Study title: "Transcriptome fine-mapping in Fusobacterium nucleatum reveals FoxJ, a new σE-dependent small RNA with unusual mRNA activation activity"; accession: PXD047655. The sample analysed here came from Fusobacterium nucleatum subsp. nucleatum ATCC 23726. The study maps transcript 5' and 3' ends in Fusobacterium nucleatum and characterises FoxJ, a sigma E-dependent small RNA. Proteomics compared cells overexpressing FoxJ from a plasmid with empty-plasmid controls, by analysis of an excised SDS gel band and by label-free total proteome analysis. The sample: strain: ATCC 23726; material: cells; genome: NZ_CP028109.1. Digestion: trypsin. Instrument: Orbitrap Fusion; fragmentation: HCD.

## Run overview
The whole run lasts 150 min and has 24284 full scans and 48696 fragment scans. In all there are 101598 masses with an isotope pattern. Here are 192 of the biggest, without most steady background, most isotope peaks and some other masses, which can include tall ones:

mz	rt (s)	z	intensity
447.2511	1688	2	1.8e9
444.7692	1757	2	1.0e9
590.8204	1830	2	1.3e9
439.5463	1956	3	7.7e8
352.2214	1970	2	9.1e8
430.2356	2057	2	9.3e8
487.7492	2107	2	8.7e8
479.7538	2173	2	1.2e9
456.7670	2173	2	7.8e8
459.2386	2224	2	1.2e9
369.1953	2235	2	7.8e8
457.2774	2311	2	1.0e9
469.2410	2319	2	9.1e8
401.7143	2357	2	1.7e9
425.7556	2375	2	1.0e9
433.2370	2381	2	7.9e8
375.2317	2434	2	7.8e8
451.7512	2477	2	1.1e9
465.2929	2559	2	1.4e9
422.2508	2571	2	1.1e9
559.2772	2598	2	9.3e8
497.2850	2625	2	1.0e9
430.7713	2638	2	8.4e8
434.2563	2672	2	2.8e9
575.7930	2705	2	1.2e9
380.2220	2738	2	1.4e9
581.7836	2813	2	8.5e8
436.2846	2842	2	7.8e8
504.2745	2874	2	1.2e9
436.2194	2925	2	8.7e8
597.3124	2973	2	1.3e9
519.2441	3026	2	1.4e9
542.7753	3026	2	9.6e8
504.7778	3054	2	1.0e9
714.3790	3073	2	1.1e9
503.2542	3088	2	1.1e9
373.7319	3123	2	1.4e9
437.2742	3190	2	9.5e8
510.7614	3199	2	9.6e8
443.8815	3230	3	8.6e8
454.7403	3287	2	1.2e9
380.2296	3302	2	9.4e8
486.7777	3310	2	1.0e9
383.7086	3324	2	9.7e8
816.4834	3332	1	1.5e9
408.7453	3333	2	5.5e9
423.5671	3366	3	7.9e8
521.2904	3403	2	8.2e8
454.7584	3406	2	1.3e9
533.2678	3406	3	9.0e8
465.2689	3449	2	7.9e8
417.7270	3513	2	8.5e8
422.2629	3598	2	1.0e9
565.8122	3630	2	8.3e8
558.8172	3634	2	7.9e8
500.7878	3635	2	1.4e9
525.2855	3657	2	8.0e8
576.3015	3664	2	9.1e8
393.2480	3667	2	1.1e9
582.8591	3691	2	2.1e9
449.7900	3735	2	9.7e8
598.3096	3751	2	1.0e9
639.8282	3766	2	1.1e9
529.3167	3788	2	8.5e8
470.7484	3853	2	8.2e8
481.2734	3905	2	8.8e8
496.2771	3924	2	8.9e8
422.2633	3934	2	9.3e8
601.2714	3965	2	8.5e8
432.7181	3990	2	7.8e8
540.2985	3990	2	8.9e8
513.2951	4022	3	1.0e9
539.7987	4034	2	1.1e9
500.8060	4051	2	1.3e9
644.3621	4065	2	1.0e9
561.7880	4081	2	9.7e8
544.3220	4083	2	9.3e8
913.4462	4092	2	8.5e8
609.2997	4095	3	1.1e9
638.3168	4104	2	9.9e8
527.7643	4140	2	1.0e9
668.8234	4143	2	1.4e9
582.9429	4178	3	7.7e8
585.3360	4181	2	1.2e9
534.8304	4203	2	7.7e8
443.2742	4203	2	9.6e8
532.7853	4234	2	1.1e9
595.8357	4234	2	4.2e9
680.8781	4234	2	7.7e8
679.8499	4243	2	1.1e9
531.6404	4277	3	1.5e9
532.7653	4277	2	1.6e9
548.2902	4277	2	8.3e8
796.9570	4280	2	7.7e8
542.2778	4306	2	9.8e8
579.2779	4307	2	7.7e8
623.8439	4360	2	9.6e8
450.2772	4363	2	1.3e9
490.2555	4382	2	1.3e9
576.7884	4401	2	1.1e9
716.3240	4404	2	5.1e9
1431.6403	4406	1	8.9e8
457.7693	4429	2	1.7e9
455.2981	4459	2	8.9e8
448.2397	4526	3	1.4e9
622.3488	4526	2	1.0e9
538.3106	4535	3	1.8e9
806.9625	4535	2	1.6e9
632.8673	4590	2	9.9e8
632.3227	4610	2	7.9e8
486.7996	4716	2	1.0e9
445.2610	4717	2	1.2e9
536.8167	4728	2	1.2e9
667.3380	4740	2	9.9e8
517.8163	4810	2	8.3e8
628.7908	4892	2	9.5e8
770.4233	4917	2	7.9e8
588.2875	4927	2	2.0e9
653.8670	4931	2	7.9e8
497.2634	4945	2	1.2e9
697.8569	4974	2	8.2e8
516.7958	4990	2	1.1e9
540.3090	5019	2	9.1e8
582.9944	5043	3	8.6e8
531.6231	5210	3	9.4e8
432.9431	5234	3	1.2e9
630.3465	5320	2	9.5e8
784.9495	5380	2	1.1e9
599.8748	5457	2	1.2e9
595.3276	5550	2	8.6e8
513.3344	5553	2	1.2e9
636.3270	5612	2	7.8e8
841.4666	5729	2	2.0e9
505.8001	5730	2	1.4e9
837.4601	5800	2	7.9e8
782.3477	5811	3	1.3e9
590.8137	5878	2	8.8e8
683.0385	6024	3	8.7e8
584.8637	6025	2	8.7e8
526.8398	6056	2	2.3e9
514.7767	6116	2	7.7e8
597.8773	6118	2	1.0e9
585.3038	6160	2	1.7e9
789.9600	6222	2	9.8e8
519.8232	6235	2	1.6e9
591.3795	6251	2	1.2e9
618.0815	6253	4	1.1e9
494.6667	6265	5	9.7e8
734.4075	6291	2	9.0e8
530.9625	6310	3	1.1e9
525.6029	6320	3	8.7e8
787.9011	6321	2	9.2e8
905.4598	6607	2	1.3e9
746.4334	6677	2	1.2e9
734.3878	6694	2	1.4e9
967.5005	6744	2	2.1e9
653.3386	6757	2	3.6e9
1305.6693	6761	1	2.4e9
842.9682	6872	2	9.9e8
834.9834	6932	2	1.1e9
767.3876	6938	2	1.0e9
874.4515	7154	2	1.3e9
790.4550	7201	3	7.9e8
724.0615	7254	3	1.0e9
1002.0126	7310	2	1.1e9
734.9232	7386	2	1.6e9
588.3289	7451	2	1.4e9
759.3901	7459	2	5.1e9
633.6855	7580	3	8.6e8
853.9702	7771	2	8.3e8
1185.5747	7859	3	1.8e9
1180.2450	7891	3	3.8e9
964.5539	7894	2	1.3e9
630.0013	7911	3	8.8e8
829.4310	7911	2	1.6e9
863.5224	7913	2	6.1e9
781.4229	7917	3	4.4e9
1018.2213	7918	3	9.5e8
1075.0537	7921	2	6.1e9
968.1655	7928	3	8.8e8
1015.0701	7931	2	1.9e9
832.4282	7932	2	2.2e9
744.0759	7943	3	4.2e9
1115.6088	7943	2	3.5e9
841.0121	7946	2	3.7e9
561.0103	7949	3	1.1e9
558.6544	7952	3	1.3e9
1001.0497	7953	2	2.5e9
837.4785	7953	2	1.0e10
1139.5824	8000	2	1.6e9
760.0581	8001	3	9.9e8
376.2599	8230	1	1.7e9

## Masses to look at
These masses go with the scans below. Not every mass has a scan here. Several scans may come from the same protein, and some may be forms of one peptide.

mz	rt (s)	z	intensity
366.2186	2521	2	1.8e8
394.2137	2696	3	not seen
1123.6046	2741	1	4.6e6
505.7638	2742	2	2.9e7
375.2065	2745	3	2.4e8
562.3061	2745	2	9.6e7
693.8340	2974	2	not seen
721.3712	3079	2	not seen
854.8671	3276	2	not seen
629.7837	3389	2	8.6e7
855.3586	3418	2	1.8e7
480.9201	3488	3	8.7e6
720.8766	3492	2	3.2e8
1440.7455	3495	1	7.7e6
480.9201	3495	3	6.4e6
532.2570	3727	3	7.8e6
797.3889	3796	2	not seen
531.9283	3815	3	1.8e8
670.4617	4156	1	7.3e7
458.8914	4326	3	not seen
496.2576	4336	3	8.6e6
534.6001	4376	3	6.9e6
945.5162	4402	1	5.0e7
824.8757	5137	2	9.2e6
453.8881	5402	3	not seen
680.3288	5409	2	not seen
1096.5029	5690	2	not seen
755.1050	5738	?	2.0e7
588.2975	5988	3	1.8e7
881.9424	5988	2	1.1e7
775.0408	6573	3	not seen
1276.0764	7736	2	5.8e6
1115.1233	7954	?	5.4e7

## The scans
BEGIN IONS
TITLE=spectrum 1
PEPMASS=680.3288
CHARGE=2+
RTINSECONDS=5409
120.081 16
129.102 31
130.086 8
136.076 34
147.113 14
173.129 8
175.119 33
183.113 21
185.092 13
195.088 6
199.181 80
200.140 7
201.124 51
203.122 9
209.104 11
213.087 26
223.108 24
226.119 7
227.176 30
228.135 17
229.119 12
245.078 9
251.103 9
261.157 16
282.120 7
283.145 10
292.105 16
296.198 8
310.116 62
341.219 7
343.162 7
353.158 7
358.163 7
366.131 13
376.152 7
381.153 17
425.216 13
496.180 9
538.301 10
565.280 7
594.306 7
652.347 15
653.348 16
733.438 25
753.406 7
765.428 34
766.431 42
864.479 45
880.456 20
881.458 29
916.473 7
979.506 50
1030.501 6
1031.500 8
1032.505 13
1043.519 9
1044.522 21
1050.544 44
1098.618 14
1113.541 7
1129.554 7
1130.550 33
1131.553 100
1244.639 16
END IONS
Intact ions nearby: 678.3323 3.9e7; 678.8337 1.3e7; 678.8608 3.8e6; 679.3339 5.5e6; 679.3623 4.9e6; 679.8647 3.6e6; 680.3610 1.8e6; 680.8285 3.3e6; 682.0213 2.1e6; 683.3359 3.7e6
Possible peptides: {"DGHAN[+0.9840]MGGILAFR": "very strong"}
From: Beta-eliminating lyase (tnaA, D5RF17)
Peaks accounted for: b3 (310.116); y9 (979.506); y8 (864.479); y10 (1050.544); y1 (175.119); y7 (733.438); b4 (381.153); internal GGI (228.135); b3-18 (292.105); imm(F) (120.081); b5 (496.180); a3 (282.120); internal GGIL (341.219); y11^2+ (594.306); a4 (353.158)

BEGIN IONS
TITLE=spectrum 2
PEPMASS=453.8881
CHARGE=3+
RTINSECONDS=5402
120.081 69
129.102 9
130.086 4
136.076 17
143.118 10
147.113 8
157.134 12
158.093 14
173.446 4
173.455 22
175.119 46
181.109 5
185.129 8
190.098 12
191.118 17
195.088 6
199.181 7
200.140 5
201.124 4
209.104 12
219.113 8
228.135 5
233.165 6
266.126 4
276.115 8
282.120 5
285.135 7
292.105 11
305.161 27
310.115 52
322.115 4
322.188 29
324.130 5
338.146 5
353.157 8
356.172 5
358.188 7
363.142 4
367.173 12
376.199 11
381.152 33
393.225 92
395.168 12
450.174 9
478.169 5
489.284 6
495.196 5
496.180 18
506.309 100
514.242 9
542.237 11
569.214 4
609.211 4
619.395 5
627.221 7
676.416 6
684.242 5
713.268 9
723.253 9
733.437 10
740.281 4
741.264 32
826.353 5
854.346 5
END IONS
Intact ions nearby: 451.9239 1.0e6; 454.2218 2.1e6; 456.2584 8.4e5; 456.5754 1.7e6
Same neutral mass as scan 1, at another charge and at about the same time. Shared peaks include scan 1's b3, b4, b5, y1 and y7.
Possible peptides: {"DGHAN[+0.9840]MGGILAFR": "very strong"}
From: Beta-eliminating lyase (tnaA, D5RF17)
Peaks accounted for: y4 (506.309); y3 (393.225); imm(F) (120.081); b3 (310.115); y1 (175.119); b4 (381.152); b8 (741.264); y2 (322.188); y2-17 (305.161); b5 (496.180); internal AF-28 (191.118); y1-17 (158.093); internal LA-28 (157.134); internal HA (209.104); y3-17 (376.199); b3-18 (292.105); y7 (733.437); b8-18 (723.253); a8 (713.268); internal AF (219.113); a4 (353.157); internal LA (185.129); b6 (627.221); internal GH (195.088); y4-17 (489.284); y6 (676.416); internal HAN[+0.9840] (324.130); b7 (684.242); y5 (619.395); a3 (282.120); internal GGI (228.135); internal HA-28 (181.109); a9 (826.353); b9 (854.346); b5-18 (478.169); internal GHA (266.126); b4-18 (363.142); b6-18 (609.211)

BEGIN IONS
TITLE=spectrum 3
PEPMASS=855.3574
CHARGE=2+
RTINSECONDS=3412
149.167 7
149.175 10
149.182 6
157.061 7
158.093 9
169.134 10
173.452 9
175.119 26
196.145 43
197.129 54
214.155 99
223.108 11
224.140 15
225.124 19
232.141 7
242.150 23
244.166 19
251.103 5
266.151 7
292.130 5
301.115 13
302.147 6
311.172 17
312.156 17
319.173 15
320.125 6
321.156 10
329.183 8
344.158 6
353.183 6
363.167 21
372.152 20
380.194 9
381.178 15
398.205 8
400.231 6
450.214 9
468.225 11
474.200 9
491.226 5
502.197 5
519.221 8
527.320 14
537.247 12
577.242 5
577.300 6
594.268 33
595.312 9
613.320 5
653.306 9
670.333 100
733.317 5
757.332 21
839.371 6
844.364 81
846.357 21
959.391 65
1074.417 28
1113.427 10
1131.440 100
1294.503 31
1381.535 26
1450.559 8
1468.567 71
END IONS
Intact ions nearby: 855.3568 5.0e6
Possible peptides: {"QISSYGN[+0.9840]DSYGSMSGR": "very strong"}
From: Beta-eliminating lyase (tnaA, D5RF17)
Peaks accounted for: y11 (1131.440); a2 (214.155); y8 (844.364); y14 (1468.567); y9 (959.391); y6 (594.268); y12 (1294.503); y10 (1074.417); y1 (175.119); y13 (1381.535); b2 (242.150); y7 (757.332); parent-18^2+ (846.357); b2-17 (225.124); b3-17 (312.156); b3-18 (311.172); y3 (319.173); b2-18 (224.140); y5 (537.247); internal SY-28 (223.108); y11-18 (1113.427); y4 (450.214); y1-17 (158.093); y14-18 (1450.559); b4-18 (398.205); b3 (329.183); y2 (232.141); y3-17 (302.147); b7-18 (733.317); y6-17 (577.242); internal SY (251.103)

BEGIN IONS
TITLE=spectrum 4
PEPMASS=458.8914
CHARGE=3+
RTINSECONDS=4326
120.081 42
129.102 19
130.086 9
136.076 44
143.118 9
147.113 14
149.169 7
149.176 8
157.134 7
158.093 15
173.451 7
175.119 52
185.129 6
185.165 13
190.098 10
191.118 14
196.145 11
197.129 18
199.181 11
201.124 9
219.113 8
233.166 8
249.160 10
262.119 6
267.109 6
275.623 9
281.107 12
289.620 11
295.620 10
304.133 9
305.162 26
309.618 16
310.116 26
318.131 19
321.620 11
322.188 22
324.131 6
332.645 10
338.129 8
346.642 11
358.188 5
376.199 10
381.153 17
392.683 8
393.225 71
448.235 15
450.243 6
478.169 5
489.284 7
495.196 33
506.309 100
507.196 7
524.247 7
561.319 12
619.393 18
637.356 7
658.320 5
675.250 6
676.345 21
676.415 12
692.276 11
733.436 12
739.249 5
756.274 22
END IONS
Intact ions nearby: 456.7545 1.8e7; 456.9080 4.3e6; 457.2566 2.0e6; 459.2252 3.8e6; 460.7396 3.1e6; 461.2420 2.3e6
Against scan 1, this peptide measures about 15.01 Da heavier. Recurring here: that scan's b3, b4, y1 and y7.
Possible peptides: {"DGHANM[+15.9949]GGILAFR": "very strong"}
From: Beta-eliminating lyase (tnaA, D5RF17)
Peaks accounted for: y4 (506.309); y3 (393.225); y1 (175.119); imm(F) (120.081); b5 (495.196); b3 (310.116); y2-17 (305.162); y2 (322.188); b8 (756.274); y5 (619.393); b4 (381.153); y1-17 (158.093); internal AF-28 (191.118); y7 (733.436); y6 (676.415); b6^2+ (321.620); b8-64 (692.276); y3-17 (376.199); internal AF (219.113); internal LA-28 (157.134); y4-17 (489.284); internal LA (185.129); b5-17 (478.169); b8-17 (739.249)

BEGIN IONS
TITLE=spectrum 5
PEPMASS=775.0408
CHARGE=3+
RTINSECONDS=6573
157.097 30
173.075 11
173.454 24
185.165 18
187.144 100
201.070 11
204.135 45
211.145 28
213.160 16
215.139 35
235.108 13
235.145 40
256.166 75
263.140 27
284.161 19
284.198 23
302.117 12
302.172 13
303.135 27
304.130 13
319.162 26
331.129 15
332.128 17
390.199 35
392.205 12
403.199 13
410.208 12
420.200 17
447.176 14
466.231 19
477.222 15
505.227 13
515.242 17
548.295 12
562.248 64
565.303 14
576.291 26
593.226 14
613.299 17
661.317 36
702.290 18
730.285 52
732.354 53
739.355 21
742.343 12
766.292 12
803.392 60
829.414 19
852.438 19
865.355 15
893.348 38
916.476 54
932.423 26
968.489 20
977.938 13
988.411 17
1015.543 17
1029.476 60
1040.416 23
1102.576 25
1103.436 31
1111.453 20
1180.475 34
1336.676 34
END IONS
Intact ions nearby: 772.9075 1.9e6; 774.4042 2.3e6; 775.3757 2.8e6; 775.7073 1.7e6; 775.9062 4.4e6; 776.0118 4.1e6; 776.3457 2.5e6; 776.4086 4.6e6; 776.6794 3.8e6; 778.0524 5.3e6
Possible peptides: {"GVVLPAGGHGVYIN[+0.9840]MDEFFDGK": "strong"}
From: Beta-eliminating lyase (tnaA, D5RF17)
Peaks accounted for: b3 (256.166); y2 (204.135); y9 (1103.436); b2 (157.097); y3 (319.162); y4 (466.231); y8 (988.411); y5 (613.299); y18^2+ (977.938); y6 (742.343)

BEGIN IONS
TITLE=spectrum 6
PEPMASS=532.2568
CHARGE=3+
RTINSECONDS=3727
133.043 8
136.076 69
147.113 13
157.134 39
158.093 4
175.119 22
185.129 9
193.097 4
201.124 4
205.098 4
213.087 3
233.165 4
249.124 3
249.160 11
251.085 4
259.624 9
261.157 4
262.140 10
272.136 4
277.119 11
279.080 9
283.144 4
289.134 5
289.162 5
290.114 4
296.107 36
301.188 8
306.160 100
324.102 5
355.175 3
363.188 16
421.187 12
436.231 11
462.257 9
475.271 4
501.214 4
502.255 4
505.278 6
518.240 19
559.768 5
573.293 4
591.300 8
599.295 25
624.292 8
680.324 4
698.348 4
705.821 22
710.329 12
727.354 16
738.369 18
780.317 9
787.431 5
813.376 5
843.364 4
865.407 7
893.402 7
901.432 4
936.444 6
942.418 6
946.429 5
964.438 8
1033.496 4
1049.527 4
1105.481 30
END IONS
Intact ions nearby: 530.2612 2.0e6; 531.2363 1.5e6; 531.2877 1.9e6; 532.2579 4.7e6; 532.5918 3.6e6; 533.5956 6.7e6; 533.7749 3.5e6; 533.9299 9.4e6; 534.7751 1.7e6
Possible peptides: {"ALYEDRESIPN[+0.9840]MR": "very strong"}
From: Beta-eliminating lyase (tnaA, D5RF17)
Peaks accounted for: y2 (306.160); imm(Y) (136.076); a2 (157.134); y11^2+ (705.821); y1 (175.119); y4 (518.240); y3 (421.187); b2 (185.129); y4^2+ (259.624); b8 (964.438); y10^2+ (624.292); a8 (936.444); y9^2+ (559.768); b8-18 (946.429); y2-17 (289.134); y1-17 (158.093); internal DR (272.136); y8^2+ (502.255); internal SI (201.124); y4-17 (501.214); internal PN[+0.9840] (213.087)

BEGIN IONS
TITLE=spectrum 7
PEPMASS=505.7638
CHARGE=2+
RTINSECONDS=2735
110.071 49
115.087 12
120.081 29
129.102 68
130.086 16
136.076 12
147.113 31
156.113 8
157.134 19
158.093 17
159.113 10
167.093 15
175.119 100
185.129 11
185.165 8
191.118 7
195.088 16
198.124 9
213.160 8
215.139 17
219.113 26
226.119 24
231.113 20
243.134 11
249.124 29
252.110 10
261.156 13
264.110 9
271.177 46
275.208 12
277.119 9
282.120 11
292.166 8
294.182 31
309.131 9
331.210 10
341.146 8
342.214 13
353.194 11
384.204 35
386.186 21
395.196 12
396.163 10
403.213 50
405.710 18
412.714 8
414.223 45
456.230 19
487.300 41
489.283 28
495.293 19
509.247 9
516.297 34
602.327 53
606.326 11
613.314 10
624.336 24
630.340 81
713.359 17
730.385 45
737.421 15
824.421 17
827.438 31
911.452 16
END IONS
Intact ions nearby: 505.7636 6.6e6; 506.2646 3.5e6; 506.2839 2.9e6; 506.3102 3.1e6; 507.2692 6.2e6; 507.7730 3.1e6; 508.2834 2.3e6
Possible peptides: {"VSGHNLPMR": "very strong"}
From: Beta-eliminating lyase (tnaA, D5RF17)
Peaks accounted for: y1 (175.119); y5 (630.340); y3 (403.213); imm(H) (110.071); y6^2+ (384.204); y4 (516.297); b3-18 (226.119); y3-17 (386.186); y8^2+ (456.230); y1-17 (158.093); y7 (824.421); y8 (911.452); internal SGH (282.120); a2 (159.113); y5-17 (613.314); internal SGHN (396.163); internal SGH-18 (264.110); internal GHN (309.131); y7^2+ (412.714)

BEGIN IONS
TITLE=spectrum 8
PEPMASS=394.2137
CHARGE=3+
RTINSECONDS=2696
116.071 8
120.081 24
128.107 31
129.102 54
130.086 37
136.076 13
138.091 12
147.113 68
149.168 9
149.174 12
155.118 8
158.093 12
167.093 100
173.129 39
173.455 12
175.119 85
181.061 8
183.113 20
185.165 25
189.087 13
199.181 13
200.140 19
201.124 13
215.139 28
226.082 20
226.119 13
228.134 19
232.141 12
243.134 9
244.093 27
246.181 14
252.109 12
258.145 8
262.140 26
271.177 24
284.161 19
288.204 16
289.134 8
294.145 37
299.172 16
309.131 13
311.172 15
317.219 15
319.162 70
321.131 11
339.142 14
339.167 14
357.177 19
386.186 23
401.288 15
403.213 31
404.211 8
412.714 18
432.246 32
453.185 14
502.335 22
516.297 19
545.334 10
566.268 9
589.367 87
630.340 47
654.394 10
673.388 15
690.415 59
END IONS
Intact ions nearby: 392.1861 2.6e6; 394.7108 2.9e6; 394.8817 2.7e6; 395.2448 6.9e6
Relative to scan 7, this peptide measures about 170.11 Da heavier. Shared peaks include that scan's y1, y3, y4 and y5.
Possible peptides: {"IVSGH[+57.0215]NLPMR": "weak", "[+57.0215]-IVSGHNLPMR": "very weak"}
The site of the modification is ambiguous.
From: Beta-eliminating lyase (tnaA, D5RF17), if the peptide is right
Fragments explained for the first candidate: y1 (175.119); y5 (630.340); y3 (403.213); a2 (185.165); y3-17 (386.186); y4 (516.297); y6^2+ (412.714); y1-17 (158.093); y2-17 (289.134)

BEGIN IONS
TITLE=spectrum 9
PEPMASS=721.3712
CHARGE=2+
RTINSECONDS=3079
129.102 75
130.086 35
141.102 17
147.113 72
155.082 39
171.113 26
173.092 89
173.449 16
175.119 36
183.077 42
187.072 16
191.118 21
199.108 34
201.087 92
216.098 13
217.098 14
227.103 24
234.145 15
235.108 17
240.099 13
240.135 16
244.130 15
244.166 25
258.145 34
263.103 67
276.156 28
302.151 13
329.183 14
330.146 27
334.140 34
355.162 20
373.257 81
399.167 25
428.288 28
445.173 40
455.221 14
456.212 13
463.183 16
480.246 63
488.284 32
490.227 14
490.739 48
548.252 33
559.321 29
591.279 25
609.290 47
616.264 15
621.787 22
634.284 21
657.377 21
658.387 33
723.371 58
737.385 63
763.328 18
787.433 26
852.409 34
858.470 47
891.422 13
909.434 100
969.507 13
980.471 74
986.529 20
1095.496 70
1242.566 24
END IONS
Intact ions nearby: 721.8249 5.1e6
Possible peptides: {"TPEQQAEVAN[+0.9840]VVR": "very strong"}
From: Beta-eliminating lyase (tnaA, D5RF17)
Peaks accounted for: y3 (373.257); y8 (858.470); y1 (175.119); b2 (199.108); y6 (658.387); y4 (488.284); y5 (559.321); y7 (787.433); a2 (171.113); y9 (986.529); b4 (456.212); y9-17 (969.507)

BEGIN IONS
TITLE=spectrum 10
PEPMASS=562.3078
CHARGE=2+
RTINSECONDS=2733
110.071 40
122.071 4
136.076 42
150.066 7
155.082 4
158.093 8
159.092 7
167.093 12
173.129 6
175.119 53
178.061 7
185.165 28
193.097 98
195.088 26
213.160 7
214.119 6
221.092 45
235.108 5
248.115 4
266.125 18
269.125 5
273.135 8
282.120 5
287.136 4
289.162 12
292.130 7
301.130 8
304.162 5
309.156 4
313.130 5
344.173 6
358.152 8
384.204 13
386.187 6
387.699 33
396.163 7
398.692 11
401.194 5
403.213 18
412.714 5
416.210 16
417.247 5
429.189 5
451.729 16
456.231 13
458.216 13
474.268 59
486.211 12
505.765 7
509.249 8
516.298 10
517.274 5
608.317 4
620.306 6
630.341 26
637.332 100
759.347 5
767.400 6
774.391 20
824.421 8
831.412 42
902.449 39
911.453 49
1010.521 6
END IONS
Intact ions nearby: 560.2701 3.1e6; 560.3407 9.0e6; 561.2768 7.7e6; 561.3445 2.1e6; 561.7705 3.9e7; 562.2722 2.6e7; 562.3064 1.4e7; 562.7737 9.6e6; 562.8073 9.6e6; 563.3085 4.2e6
Against scan 7, this peptide measures about 113.09 Da heavier. Recurring here: scan 7's y3, y4, y5, y6^2+, y7, y7^2+, y8 and y8^2+.
Possible peptides: {"IVSGHNLPMR": "very strong"}
From: Beta-eliminating lyase (tnaA, D5RF17)
Peaks accounted for: y1 (175.119); y8 (911.453); imm(H) (110.071); a2 (185.165); y5 (630.341); y3 (403.213); y6^2+ (384.204); y8^2+ (456.231); y4 (516.298); y1-17 (158.093); y7 (824.421); internal SGHN (396.163); b2 (213.160); y9^2+ (505.765); y6 (767.400); y3-17 (386.187); y9 (1010.521); internal SGH (282.120); y7^2+ (412.714); b6 (608.317)
Probable co-eluting peptide: GYAGHYGLER (2+), giving b2 (221.092); b3 (292.130); y2 (304.162); y3 (417.247); y4 (474.268); b5 (486.211); y5 (637.332); y6 (774.391); y7 (831.412); y8 (902.449)

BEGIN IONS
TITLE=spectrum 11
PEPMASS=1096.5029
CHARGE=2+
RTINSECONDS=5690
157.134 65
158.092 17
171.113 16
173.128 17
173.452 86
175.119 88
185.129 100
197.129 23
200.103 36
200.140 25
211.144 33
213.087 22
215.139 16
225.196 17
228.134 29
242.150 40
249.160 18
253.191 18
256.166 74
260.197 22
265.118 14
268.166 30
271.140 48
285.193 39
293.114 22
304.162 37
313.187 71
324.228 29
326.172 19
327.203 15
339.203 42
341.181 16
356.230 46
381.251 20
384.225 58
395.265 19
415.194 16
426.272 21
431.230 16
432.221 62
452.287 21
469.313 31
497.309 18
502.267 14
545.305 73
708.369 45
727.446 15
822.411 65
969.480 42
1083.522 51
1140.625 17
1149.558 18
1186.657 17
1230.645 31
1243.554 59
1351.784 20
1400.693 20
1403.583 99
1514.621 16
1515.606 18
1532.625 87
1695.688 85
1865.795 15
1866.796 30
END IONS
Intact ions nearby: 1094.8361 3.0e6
Possible peptides: {"ALAAGLYEC[+57.0215]C[+57.0215]NFNYLQER": "very strong"}
From: Beta-eliminating lyase (tnaA, D5RF17)
Peaks accounted for: b2 (185.129); y10 (1403.583); y1 (175.119); y11 (1532.625); y12 (1695.688); b3 (256.166); y4 (545.305); internal LAAG (313.187); a2 (157.134); y6 (822.411); y3 (432.221); y9 (1243.554); b5 (384.225); y8 (1083.522); a5 (356.230); y5 (708.369); y7 (969.480); internal LQ (242.150); y2 (304.162); internal AAG (200.103); a6 (469.313); y14 isotope (1866.796); internal YE (293.114); b6 (497.309); y11-17 (1515.606); y1-17 (158.092); y3-17 (415.194); y11-18 (1514.621); internal GL (171.113); b4 (327.203); y14 (1865.795); internal YE-28 (265.118)

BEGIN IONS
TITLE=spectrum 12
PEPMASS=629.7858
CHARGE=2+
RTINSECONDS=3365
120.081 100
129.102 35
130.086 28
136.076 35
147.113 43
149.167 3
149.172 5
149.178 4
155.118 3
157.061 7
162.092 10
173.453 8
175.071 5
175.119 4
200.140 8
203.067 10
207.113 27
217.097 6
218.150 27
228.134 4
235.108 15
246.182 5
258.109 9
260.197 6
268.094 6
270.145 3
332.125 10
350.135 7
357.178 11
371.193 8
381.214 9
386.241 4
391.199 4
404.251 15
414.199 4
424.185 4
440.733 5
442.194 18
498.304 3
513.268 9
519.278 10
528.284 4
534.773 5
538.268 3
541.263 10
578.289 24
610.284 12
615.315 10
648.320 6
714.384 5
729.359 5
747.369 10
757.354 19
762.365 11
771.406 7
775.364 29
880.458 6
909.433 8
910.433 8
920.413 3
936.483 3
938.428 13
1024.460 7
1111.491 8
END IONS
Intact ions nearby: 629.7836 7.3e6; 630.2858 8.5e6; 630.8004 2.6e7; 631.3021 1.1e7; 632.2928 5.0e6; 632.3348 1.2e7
Possible peptides: {"FSDFNEDGTVK": "very strong"}
From: Beta-eliminating lyase (tnaA, D5RF17)
Peaks accounted for: imm(F) (120.081); y1 (147.113); y1-18 (129.102); y1-17 (130.086); a2 (207.113); y4 (404.251); b2 (235.108); y7 (762.365); b3-18 (332.125); y5 (519.278); internal SD (203.067); y8 isotope (910.433); y8 (909.433); y10 (1111.491); b3 (350.135); y9 (1024.460); b2-18 (217.097); y6 (648.320); y2 (246.182); internal SD-28 (175.071); y4-18 (386.241)

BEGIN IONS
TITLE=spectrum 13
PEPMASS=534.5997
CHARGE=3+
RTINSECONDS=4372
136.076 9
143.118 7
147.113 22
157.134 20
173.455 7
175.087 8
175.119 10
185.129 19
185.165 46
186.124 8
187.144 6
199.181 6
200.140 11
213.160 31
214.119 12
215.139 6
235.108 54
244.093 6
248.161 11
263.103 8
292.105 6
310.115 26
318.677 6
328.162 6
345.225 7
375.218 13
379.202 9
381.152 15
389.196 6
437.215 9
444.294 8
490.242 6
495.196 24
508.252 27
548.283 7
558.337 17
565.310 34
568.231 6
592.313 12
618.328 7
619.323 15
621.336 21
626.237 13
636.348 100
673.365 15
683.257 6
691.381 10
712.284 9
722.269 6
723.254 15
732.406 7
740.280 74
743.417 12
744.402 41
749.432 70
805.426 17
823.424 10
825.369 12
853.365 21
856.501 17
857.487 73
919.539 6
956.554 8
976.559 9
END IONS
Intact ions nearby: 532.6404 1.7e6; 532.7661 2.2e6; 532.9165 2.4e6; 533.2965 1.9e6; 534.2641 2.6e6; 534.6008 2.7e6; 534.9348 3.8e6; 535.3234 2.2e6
Relative to scan 4, this peptide measures about 227.12 Da heavier. The peaks in common include that scan's b3, b4 and b5.
Possible peptides: {"DGHANMGGILAFRDK": "very strong"}
From: Beta-eliminating lyase (tnaA, D5RF17)
Peaks accounted for: y5 (636.348); b8 (740.280); y6 (749.432); y4 (565.310); b3 (310.115); b5 (495.196); y1 (147.113); b9 (853.365); internal LA-28 (157.134); internal LA (185.129); y5-17 (619.323); b4 (381.152); b8-17 (723.254); y6^2+ (375.218); b6 (626.237); a9 (825.369); y9 (976.559); a8 (712.284); y6-17 (732.406); y4-17 (548.283); y5^2+ (318.677); b8-18 (722.269); y8 (919.539); b3-18 (292.105); b7 (683.257); internal AFRD (490.242)

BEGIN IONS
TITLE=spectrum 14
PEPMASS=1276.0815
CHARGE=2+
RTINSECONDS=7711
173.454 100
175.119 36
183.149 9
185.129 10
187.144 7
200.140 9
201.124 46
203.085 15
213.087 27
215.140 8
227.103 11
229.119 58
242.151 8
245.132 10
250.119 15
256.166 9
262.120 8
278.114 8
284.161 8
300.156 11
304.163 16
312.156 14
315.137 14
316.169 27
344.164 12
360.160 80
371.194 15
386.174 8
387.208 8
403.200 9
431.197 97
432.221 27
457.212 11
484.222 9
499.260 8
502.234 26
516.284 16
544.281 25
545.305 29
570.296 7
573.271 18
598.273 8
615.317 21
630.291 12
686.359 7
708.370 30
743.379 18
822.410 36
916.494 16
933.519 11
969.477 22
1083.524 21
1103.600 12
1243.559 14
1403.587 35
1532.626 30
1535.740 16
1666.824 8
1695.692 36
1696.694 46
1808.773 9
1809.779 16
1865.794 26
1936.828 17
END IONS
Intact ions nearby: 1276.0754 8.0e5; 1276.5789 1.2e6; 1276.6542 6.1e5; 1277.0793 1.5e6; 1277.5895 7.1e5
Against scan 11, this peptide measures about 359.16 Da heavier. The peaks in common include that scan's y6, y7, y8, y9, y10, y11, y12 and y14. Moved by the same mass: scan 11's b2 to 544.281 (b5 here), b3 to 615.317 (b6 here), b4 to 686.359 (b7 here), b5 to 743.379 (b8 here).
Possible peptides: {"DIMALAAGLYEC[+57.0215]C[+57.0215]NFNYLQER": "very strong"}
From: Beta-eliminating lyase (tnaA, D5RF17)
Peaks accounted for: b4 (431.197); b3 (360.160); b2 (229.119); a2 (201.124); y12 isotope (1696.694); y6 (822.410); y1 (175.119); y12 (1695.692); y10 (1403.587); y5 (708.370); y11 (1532.626); y4 (545.305); y3 (432.221); internal IMA (316.169); y14 (1865.794); b5 (544.281); y7 (969.477); y8 (1083.524); b6 (615.317); b8 (743.379); y15 (1936.828); a5 (516.284); y13 isotope (1809.779); y2 (304.163); internal MA (203.085); internal NY-28 (250.119); internal LQE (371.194); y9 (1243.559); internal AL (185.129); internal IM (245.132); internal ALA (256.166); a4 (403.200); y13 (1808.773); internal MALA (387.208); internal NF (262.120); internal LQ (242.151); internal NY (278.114); b7 (686.359)

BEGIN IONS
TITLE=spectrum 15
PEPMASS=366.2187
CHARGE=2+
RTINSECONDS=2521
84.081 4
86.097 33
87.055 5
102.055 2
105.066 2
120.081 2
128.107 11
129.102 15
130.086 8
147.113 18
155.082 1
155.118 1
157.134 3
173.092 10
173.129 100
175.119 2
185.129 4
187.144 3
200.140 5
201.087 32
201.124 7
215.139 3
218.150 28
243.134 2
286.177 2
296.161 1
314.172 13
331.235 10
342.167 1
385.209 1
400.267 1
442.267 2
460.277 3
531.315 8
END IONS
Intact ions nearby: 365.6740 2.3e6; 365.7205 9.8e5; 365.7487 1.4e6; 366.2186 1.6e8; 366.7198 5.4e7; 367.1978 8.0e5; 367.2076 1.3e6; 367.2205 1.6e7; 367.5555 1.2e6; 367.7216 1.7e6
Possible peptides: {"SIAEIAK": "very strong"}
From: Beta-eliminating lyase (tnaA, D5RF17)
Peaks accounted for: a2 (173.129); imm(L/I) (86.097); internal AE (201.087); y2 (218.150); y1 (147.113); y1-18 (129.102); internal IAE (314.172); internal AE-28 (173.092); y3 (331.235); y5 (531.315); y1-17 (130.086); b2 (201.124); y2-18 (200.140); imm(K-17) (84.081); internal IA (185.129); internal EI-28 (215.139); internal IA-28 (157.134); y4 (460.277); y4-18 (442.267); internal EI (243.134); imm(E) (102.055); internal AEIA (385.209); internal IAE-18 (296.161)

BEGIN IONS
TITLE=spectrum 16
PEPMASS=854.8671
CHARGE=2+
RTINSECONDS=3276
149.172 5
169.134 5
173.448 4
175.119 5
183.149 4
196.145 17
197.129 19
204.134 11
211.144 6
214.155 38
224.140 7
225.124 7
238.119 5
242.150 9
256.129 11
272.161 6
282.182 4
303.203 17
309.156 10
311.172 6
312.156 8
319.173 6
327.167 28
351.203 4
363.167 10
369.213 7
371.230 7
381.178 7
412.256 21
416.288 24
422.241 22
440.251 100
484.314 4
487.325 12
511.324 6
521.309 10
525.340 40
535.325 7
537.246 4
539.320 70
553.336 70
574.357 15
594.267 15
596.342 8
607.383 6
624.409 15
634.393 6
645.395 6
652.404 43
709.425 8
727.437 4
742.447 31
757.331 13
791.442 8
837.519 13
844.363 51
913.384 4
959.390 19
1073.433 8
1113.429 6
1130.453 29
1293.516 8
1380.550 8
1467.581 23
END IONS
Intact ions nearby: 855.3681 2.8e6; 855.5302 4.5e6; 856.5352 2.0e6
Relative to scan 3, this peptide measures about 0.98 Da lighter. Shared peaks include that scan's b2, y1, y3, y5, y6, y7, y8 and y9. Moved by the same mass: scan 3's y10 to 1073.433, y11 to 1130.453, y12 to 1293.516, y13 to 1380.550, y14 to 1467.581.
Possible peptides: {"QISSYGNDSYGSMSGR": "very strong"}
From: Beta-eliminating lyase (tnaA, D5RF17)
Peaks accounted for: y8 (844.363); a2 (214.155); y11 (1130.453); y14 (1467.581); y9 (959.390); y6 (594.267); y7 (757.331); b2 (242.150); y10 (1073.433); y12 (1293.516); y13 (1380.550); b3-17 (312.156); b2-17 (225.124); b2-18 (224.140); y3 (319.173); y11-17 (1113.429); b3-18 (311.172); y1 (175.119); y5 (537.246)

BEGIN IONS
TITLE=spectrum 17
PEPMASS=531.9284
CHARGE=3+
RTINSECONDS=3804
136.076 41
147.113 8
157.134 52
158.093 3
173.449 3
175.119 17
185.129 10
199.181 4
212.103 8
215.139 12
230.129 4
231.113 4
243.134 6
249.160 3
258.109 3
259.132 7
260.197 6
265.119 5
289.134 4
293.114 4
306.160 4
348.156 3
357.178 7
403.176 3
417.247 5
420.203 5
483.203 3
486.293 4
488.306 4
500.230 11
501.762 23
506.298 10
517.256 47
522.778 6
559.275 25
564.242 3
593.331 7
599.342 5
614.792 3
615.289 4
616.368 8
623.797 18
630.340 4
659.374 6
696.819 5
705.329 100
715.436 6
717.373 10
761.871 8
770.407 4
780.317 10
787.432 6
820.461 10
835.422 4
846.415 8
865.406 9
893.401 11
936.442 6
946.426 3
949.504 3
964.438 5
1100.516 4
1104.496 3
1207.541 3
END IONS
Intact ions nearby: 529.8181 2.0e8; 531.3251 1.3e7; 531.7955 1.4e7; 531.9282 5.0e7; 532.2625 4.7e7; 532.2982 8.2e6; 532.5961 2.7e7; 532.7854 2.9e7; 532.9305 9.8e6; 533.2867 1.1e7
Against scan 6, the neutral mass is about 0.99 Da lighter. Shared peaks include that scan's b2, b8, y1 and y2. Moved by the same mass, divided by the ion's charge: scan 6's y3 to 420.203, y4 to 517.256, y4^2+ to 259.132, y8^2+ to 501.762, y9^2+ to 559.275.
Possible peptides: {"ALYEDRESIPNMR": "very strong"}
From: Beta-eliminating lyase (tnaA, D5RF17)
Peaks accounted for: y11^2+ (705.329); a2 (157.134); y4 (517.256); imm(Y) (136.076); y9^2+ (559.275); y8^2+ (501.762); y10^2+ (623.797); y1 (175.119); y4-17 (500.230); b2 (185.129); y6 (717.373); y12^2+ (761.871); internal PN (212.103); y7 (846.415); y4^2+ (259.132); a8 (936.442); y11-17^2+ (696.819); y3 (420.203); b8 (964.438); internal YE-28 (265.119); y10-17^2+ (615.289); y2 (306.160); y9-17 (1100.516); y2-17 (289.134); internal YE (293.114); y5 (630.340); y1-17 (158.093); y10-18^2+ (614.792); b8-18 (946.426); internal YEDR (564.242); y3-17 (403.176)

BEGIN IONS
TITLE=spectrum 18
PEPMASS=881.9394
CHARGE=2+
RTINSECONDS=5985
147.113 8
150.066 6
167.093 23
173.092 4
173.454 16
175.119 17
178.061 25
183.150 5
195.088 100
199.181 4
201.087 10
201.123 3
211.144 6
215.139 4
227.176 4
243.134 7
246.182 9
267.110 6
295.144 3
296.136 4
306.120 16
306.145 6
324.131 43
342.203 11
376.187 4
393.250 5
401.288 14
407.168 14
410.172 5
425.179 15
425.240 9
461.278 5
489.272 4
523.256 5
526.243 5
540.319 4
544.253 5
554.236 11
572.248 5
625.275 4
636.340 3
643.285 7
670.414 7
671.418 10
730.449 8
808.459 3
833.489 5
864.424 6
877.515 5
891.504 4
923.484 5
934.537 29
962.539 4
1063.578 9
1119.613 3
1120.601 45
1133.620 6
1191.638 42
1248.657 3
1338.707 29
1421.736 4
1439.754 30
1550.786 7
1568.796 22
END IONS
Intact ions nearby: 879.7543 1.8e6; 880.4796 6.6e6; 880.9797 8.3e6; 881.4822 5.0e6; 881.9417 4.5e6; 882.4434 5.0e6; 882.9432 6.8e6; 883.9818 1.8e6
Possible peptides: {"GHETFAGEGFSLELIR": "weak", "GHETFAGEGFSIELIR": "weak"}
These differ only by I and L, which have the same mass.
From: Beta-eliminating lyase (tnaA, D5RF17)
Fragments explained for the first candidate: b2 (195.088); y10 (1120.601); b3 (324.131); y11 (1191.638); y13 (1439.754); y12 (1338.707); y8 (934.537); a2 (167.093); y14 (1568.796); y1 (175.119); b3-18 (306.120); b4 (425.179); b4-18 (407.168); y3 (401.288); b5-18 (554.236); y9 (1063.578); y6 (730.449); b6 (643.285); internal LE (243.134); y14-18 (1550.786); internal HE (267.110); a5 (544.253); y7 (877.515); b5 (572.248); b6-18 (625.275); internal LE-28 (215.139); a3 (296.136); internal LI-28 (199.181); internal LI (227.176); y13-18 (1421.736); internal SL (201.123)

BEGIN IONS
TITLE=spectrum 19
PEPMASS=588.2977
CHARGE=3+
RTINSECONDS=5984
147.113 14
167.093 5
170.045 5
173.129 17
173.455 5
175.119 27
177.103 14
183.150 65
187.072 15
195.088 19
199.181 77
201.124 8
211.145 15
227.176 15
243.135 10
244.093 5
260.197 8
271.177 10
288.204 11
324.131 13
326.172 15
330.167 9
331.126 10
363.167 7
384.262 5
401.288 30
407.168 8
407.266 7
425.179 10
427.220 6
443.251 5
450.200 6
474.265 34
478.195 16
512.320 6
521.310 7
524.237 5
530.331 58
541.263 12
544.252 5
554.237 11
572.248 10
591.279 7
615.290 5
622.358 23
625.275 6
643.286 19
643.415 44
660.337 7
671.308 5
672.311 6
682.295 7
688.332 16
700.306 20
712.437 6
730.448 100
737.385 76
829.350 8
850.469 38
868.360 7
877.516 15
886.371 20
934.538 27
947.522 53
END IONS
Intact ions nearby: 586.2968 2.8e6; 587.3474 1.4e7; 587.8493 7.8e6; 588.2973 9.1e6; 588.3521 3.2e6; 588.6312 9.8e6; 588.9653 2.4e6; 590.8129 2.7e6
Possible peptides: {"GHETFAGEGFSLELIR": "weak", "GHETFAGEGFSIELIR": "weak"}
These differ only by I and L, which have the same mass.
From: Beta-eliminating lyase (tnaA, D5RF17)
Fragments explained for the first candidate: y6 (730.448); y4 (530.331); y5 (643.415); y3 (401.288); y1 (175.119); y8 (934.538); b7 (700.306); b9 (886.371); b2 (195.088); b6 (643.286); internal SL-28 (173.129); internal GE (187.072); y7 (877.516); b3 (324.131); b5-18 (554.237); y2 (288.204); b4 (425.179); b5 (572.248); y2-17 (271.177); internal LE (243.135); internal SLE (330.167); b8 (829.350); internal SL (201.124); b4-18 (407.168); b9-18 (868.360); b7-18 (682.295); y6-18 (712.437); a7 (672.311); b6-18 (625.275); y4-18 (512.320); a5 (544.252); internal SLEL (443.251); y3-17 (384.262); a6 (615.290); internal GEG (244.093); a2 (167.093)
Probable co-eluting peptide: IIPIDTNFLK (2+), giving y1 (147.113); b2 (227.176); y2 (260.197); y3 (407.266); y4 (521.310); y5 (622.358); y6 (737.385); y7 (850.469); y8 (947.522)

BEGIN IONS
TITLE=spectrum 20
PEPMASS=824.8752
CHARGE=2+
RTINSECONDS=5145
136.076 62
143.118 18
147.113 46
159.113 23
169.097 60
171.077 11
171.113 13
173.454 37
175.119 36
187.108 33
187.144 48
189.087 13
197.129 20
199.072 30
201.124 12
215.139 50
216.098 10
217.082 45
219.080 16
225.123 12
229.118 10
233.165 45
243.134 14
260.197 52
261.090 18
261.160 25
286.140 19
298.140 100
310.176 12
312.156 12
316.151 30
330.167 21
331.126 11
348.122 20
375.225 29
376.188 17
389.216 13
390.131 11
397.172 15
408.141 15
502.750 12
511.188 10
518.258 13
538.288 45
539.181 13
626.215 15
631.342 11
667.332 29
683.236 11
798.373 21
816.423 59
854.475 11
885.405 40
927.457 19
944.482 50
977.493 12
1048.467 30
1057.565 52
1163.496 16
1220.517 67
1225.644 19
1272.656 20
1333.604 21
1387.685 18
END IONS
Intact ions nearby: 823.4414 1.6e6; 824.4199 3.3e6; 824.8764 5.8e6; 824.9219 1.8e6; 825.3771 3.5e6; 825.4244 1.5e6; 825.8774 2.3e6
Possible peptides: {"VSELGDYSMEYDLK": "very strong"}
From: Beta-eliminating lyase (tnaA, D5RF17)
Peaks accounted for: b3-18 (298.140); y10 (1220.517); imm(Y) (136.076); b2-18 (169.097); y2 (260.197); internal EL-28 (215.139); y1 (147.113); internal SE (217.082); y4 (538.288); y7 (885.405); b2 (187.108); internal SE-18 (199.072); y8 (1048.467); b3 (316.151); y3 (375.225); y5 (667.332); a2 (159.113); y11 (1333.604); internal SEL (330.167); y6 (798.373); internal SME (348.122); internal LGD (286.140); internal ME (261.090); internal LG-28 (143.118); y9 (1163.496); internal SM (219.080); internal EYD (408.141); internal EL (243.134); internal MEYD (539.181); internal SE-28 (189.087); internal LG (171.113); internal EL-18 (225.123); internal SEL-18 (312.156); internal DL-28 (201.124); internal EYD-18 (390.131); internal DL (229.118); internal YSME (511.188)
Probable co-eluting peptide: FLDSQLQGQLEVDR (2+), giving y1 (175.119); b2 (261.160); b3 (376.188); y3 (389.216); y4 (518.258); y5 (631.342); y7 (816.423); y8 (944.482); y9 (1057.565); y11 (1272.656); y12 (1387.685)

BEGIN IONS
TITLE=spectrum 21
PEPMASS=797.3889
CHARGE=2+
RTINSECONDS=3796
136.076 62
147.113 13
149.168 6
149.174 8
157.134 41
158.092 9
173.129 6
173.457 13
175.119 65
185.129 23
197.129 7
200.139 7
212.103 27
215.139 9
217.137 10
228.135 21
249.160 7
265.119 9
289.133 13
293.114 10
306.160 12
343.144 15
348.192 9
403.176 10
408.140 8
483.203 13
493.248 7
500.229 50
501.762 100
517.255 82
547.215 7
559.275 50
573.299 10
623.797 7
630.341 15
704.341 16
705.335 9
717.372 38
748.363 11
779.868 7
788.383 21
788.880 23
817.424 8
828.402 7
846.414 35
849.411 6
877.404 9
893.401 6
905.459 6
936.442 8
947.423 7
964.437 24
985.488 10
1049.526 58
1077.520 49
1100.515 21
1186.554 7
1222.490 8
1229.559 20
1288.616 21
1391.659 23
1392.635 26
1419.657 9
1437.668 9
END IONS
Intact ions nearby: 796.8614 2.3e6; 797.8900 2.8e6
The same neutral mass as scan 17, in a different charge state and at about the same time. The peaks in common include that scan's y2, y4, y5, y6, y7, y8^2+, y9^2+ and y10^2+.
Possible peptides: {"ALYEDRESIPNMR": "very strong"}
From: Beta-eliminating lyase (tnaA, D5RF17)
Peaks accounted for: y8^2+ (501.762); y4 (517.255); y1 (175.119); imm(Y) (136.076); a9 (1049.526); y4-17 (500.229); y9^2+ (559.275); b9 (1077.520); a2 (157.134); y6 (717.372); y7 (846.414); internal PN (212.103); y11-17 (1392.635); b8 (964.437); a12 (1391.659); b2 (185.129); parent-17^2+ (788.880); y9-17 (1100.515); parent-18^2+ (788.383); b11 (1288.616); y10-17 (1229.559); y5 (630.341); internal PNM (343.144); y2-17 (289.133); y2 (306.160); b6 (748.363); y8-17 (985.488); y3-17 (403.176); internal YE (293.114); internal YE-28 (265.119); y1-17 (158.092); b12 (1419.657); b7 (877.404); b3 (348.192); a8 (936.442); internal YED (408.140); y8-17^2+ (493.248); y10^2+ (623.797); y7-18 (828.402); a7 (849.411)

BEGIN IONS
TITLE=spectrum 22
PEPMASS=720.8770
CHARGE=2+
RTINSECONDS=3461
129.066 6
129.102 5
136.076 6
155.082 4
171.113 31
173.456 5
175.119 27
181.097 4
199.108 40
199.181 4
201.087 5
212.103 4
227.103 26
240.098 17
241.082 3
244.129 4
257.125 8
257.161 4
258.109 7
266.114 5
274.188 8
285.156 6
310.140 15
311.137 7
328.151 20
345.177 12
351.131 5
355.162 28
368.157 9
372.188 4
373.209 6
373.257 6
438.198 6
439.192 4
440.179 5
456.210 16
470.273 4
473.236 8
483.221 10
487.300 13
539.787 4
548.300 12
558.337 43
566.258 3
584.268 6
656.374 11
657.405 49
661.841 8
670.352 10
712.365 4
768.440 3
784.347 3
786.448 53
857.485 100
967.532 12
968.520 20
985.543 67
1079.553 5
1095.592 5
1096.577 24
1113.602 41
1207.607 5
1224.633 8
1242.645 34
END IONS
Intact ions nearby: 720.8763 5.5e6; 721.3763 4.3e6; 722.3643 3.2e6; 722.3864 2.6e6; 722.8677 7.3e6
Compared with scan 9, this peptide measures about 0.99 Da lighter. The peaks in common include that scan's b2, b4, y1 and y3. Shifted by that mass: scan 9's y4 to 487.300, y5 to 558.337, y6 to 657.405, y7 to 786.448, y8 to 857.485.
Possible peptides: {"TPEQQAEVANVVR": "very strong"}
From: Beta-eliminating lyase (tnaA, D5RF17)
Peaks accounted for: y8 (857.485); y9 (985.543); y7 (786.448); y6 (657.405); y5 (558.337); y10 (1113.602); b2 (199.108); y11 (1242.645); a2 (171.113); internal PEQ (355.162); y1 (175.119); internal PE (227.103); y10-17 (1096.577); y9-17 (968.520); b3 (328.151); internal EQ-18 (240.098); b4 (456.210); b3-18 (310.140); y4 (487.300); y10-18^2+ (548.300); y9-18 (967.532); y12^2+ (670.352); internal PEQQ (483.221); internal QQ (257.125); y12-17^2+ (661.841); y11-18 (1224.633); y2 (274.188); internal EQ (258.109); b4-18 (438.198); y3 (373.257); b5 (584.268); internal VAN (285.156); internal AE (201.087); y10-18 (1095.592); y2-17 (257.161); b2-18 (181.097); parent-17^2+ (712.365); y4-17 (470.273); y7-18 (768.440); b7 (784.347); b5-18 (566.258)

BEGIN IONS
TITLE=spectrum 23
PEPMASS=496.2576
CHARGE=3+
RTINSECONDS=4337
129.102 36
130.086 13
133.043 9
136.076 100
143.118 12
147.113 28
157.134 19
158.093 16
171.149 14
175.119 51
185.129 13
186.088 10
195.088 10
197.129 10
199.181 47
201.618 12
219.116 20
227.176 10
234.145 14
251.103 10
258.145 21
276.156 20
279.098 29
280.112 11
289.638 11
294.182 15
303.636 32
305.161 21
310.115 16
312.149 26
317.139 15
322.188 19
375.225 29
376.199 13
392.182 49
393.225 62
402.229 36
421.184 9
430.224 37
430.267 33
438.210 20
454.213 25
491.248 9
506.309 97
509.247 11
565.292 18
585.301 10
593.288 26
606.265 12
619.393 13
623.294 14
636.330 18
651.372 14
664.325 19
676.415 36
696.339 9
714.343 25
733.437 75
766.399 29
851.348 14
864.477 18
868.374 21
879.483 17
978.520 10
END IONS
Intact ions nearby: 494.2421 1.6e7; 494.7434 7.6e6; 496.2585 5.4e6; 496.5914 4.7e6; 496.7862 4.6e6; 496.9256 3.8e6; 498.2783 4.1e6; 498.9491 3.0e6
Relative to scan 4, this peptide measures about 112.10 Da heavier. The peaks in common include scan 4's y1, y2, y3, y4, y5, y6 and y7. Shifted by that mass: that scan's b8 to 868.374 (b9 here).
Possible peptides: {"KDGHANMGGILAFR": "very strong"}
From: Beta-eliminating lyase (tnaA, D5RF17)
Peaks accounted for: y4 (506.309); y7 (733.437); y3 (393.225); y1 (175.119); y6 (676.415); b6-17^2+ (303.636); b6^2+ (312.149); b9 (868.374); y2-17 (305.161); b4 (438.210); y2 (322.188); y8 (864.477); internal DGH (310.115); y1-17 (158.093); b6 (623.294); b9-17 (851.348); y3-17 (376.199); y5 (619.393); b6-17 (606.265); b5 (509.247); y9 (978.520); y11-17^2+ (585.301); b4-17 (421.184)
Probable co-eluting peptide: ILDYIVEK (2+), giving y1 (147.113); b2 (227.176); y2 (276.156); y3 (375.225); y5 (651.372); y6 (766.399); y7 (879.483)

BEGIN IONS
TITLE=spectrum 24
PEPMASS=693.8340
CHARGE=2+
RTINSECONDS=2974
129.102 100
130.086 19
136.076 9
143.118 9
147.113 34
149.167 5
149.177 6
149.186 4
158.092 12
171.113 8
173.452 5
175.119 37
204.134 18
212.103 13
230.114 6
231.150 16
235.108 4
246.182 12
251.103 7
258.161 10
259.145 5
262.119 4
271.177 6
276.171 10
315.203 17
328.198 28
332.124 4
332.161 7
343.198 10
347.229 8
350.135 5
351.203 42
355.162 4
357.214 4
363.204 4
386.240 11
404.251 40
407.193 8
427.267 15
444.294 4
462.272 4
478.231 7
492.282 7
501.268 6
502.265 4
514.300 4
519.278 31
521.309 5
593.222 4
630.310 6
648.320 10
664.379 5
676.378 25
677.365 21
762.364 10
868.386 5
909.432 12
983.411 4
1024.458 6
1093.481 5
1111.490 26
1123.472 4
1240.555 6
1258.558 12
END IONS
Compared with scan 12, this peptide measures about 128.10 Da heavier. Recurring here: that scan's y2, y4, y5, y6, y7, y8, y9 and y10. Moved by the same mass: scan 12's b2 to 363.204 (b3 here), b3 to 478.231 (b4 here).
Possible peptides: {"KFSDFNEDGTVK": "very strong"}
From: Beta-eliminating lyase (tnaA, D5RF17)
Peaks accounted for: y1-18 (129.102); y4 (404.251); y1 (147.113); y5 (519.278); y10 (1111.490); y1-17 (130.086); y8 (909.432); y2 (246.182); y11 (1258.558); y4-18 (386.240); b2 (276.171); y6 (648.320); y7 (762.364); b2-18 (258.161); y3 (347.229); b4 (478.231); y9 (1024.458); y6-18 (630.310); y5-18 (501.268); b11 (1240.555); internal FSD (350.135); b2-17 (259.145); y10-18 (1093.481); b7 (868.386); b8 (983.411); b10-18 (1123.472); internal FSD-18 (332.124); b3 (363.204)

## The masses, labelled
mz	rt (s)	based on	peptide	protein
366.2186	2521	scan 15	SIAEIAK	tnaA
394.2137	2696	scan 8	IVSGH[+57.0215]NLPMR (uncertain)	tnaA, if the peptide is right
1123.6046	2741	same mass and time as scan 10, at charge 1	IVSGHNLPMR	tnaA
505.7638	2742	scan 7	VSGHNLPMR	tnaA
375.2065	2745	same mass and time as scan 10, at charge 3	IVSGHNLPMR	tnaA
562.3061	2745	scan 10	IVSGHNLPMR	tnaA
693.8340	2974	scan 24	KFSDFNEDGTVK	tnaA
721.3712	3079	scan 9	TPEQQAEVAN[+0.9840]VVR	tnaA
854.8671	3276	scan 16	QISSYGNDSYGSMSGR	tnaA
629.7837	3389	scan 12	FSDFNEDGTVK	tnaA
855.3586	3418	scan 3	QISSYGN[+0.9840]DSYGSMSGR	tnaA
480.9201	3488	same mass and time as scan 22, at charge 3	TPEQQAEVANVVR	tnaA
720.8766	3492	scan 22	TPEQQAEVANVVR	tnaA
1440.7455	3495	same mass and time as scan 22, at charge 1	TPEQQAEVANVVR	tnaA
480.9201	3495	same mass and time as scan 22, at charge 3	TPEQQAEVANVVR	tnaA
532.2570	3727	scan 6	ALYEDRESIPN[+0.9840]MR	tnaA
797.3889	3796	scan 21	ALYEDRESIPNMR	tnaA
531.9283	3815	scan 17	ALYEDRESIPNMR	tnaA
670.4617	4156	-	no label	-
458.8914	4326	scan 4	DGHANM[+15.9949]GGILAFR	tnaA
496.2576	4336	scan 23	KDGHANMGGILAFR	tnaA
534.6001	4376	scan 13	DGHANMGGILAFRDK	tnaA
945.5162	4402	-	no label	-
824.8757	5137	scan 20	VSELGDYSMEYDLK	tnaA
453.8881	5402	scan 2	DGHAN[+0.9840]MGGILAFR	tnaA
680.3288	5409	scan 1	DGHAN[+0.9840]MGGILAFR	tnaA
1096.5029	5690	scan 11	ALAAGLYEC[+57.0215]C[+57.0215]NFNYLQER	tnaA
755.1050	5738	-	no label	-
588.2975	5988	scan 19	GHETFAGEGFSLELIR (I or L uncertain)	tnaA
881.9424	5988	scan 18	GHETFAGEGFSLELIR (I or L uncertain)	tnaA
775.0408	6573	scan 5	GVVLPAGGHGVYIN[+0.9840]MDEFFDGK	tnaA
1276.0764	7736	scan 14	DIMALAAGLYEC[+57.0215]C[+57.0215]NFNYLQER	tnaA
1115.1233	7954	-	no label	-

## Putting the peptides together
- Scans 1, 2, 3, 4, 5, 6, 7, 9, 10, 11, 12, 13, 14, 15, 16, 17, 18, 19, 20, 21, 22, 23 and 24: 16 peptides of Beta-eliminating lyase (tnaA, D5RF17). These scans cover residues 299-305, 320-335, 341-352, 363-399, 417-438, 440-455, 461-487 and 509-531 of its 545 residues. Scan 8 may belong here too.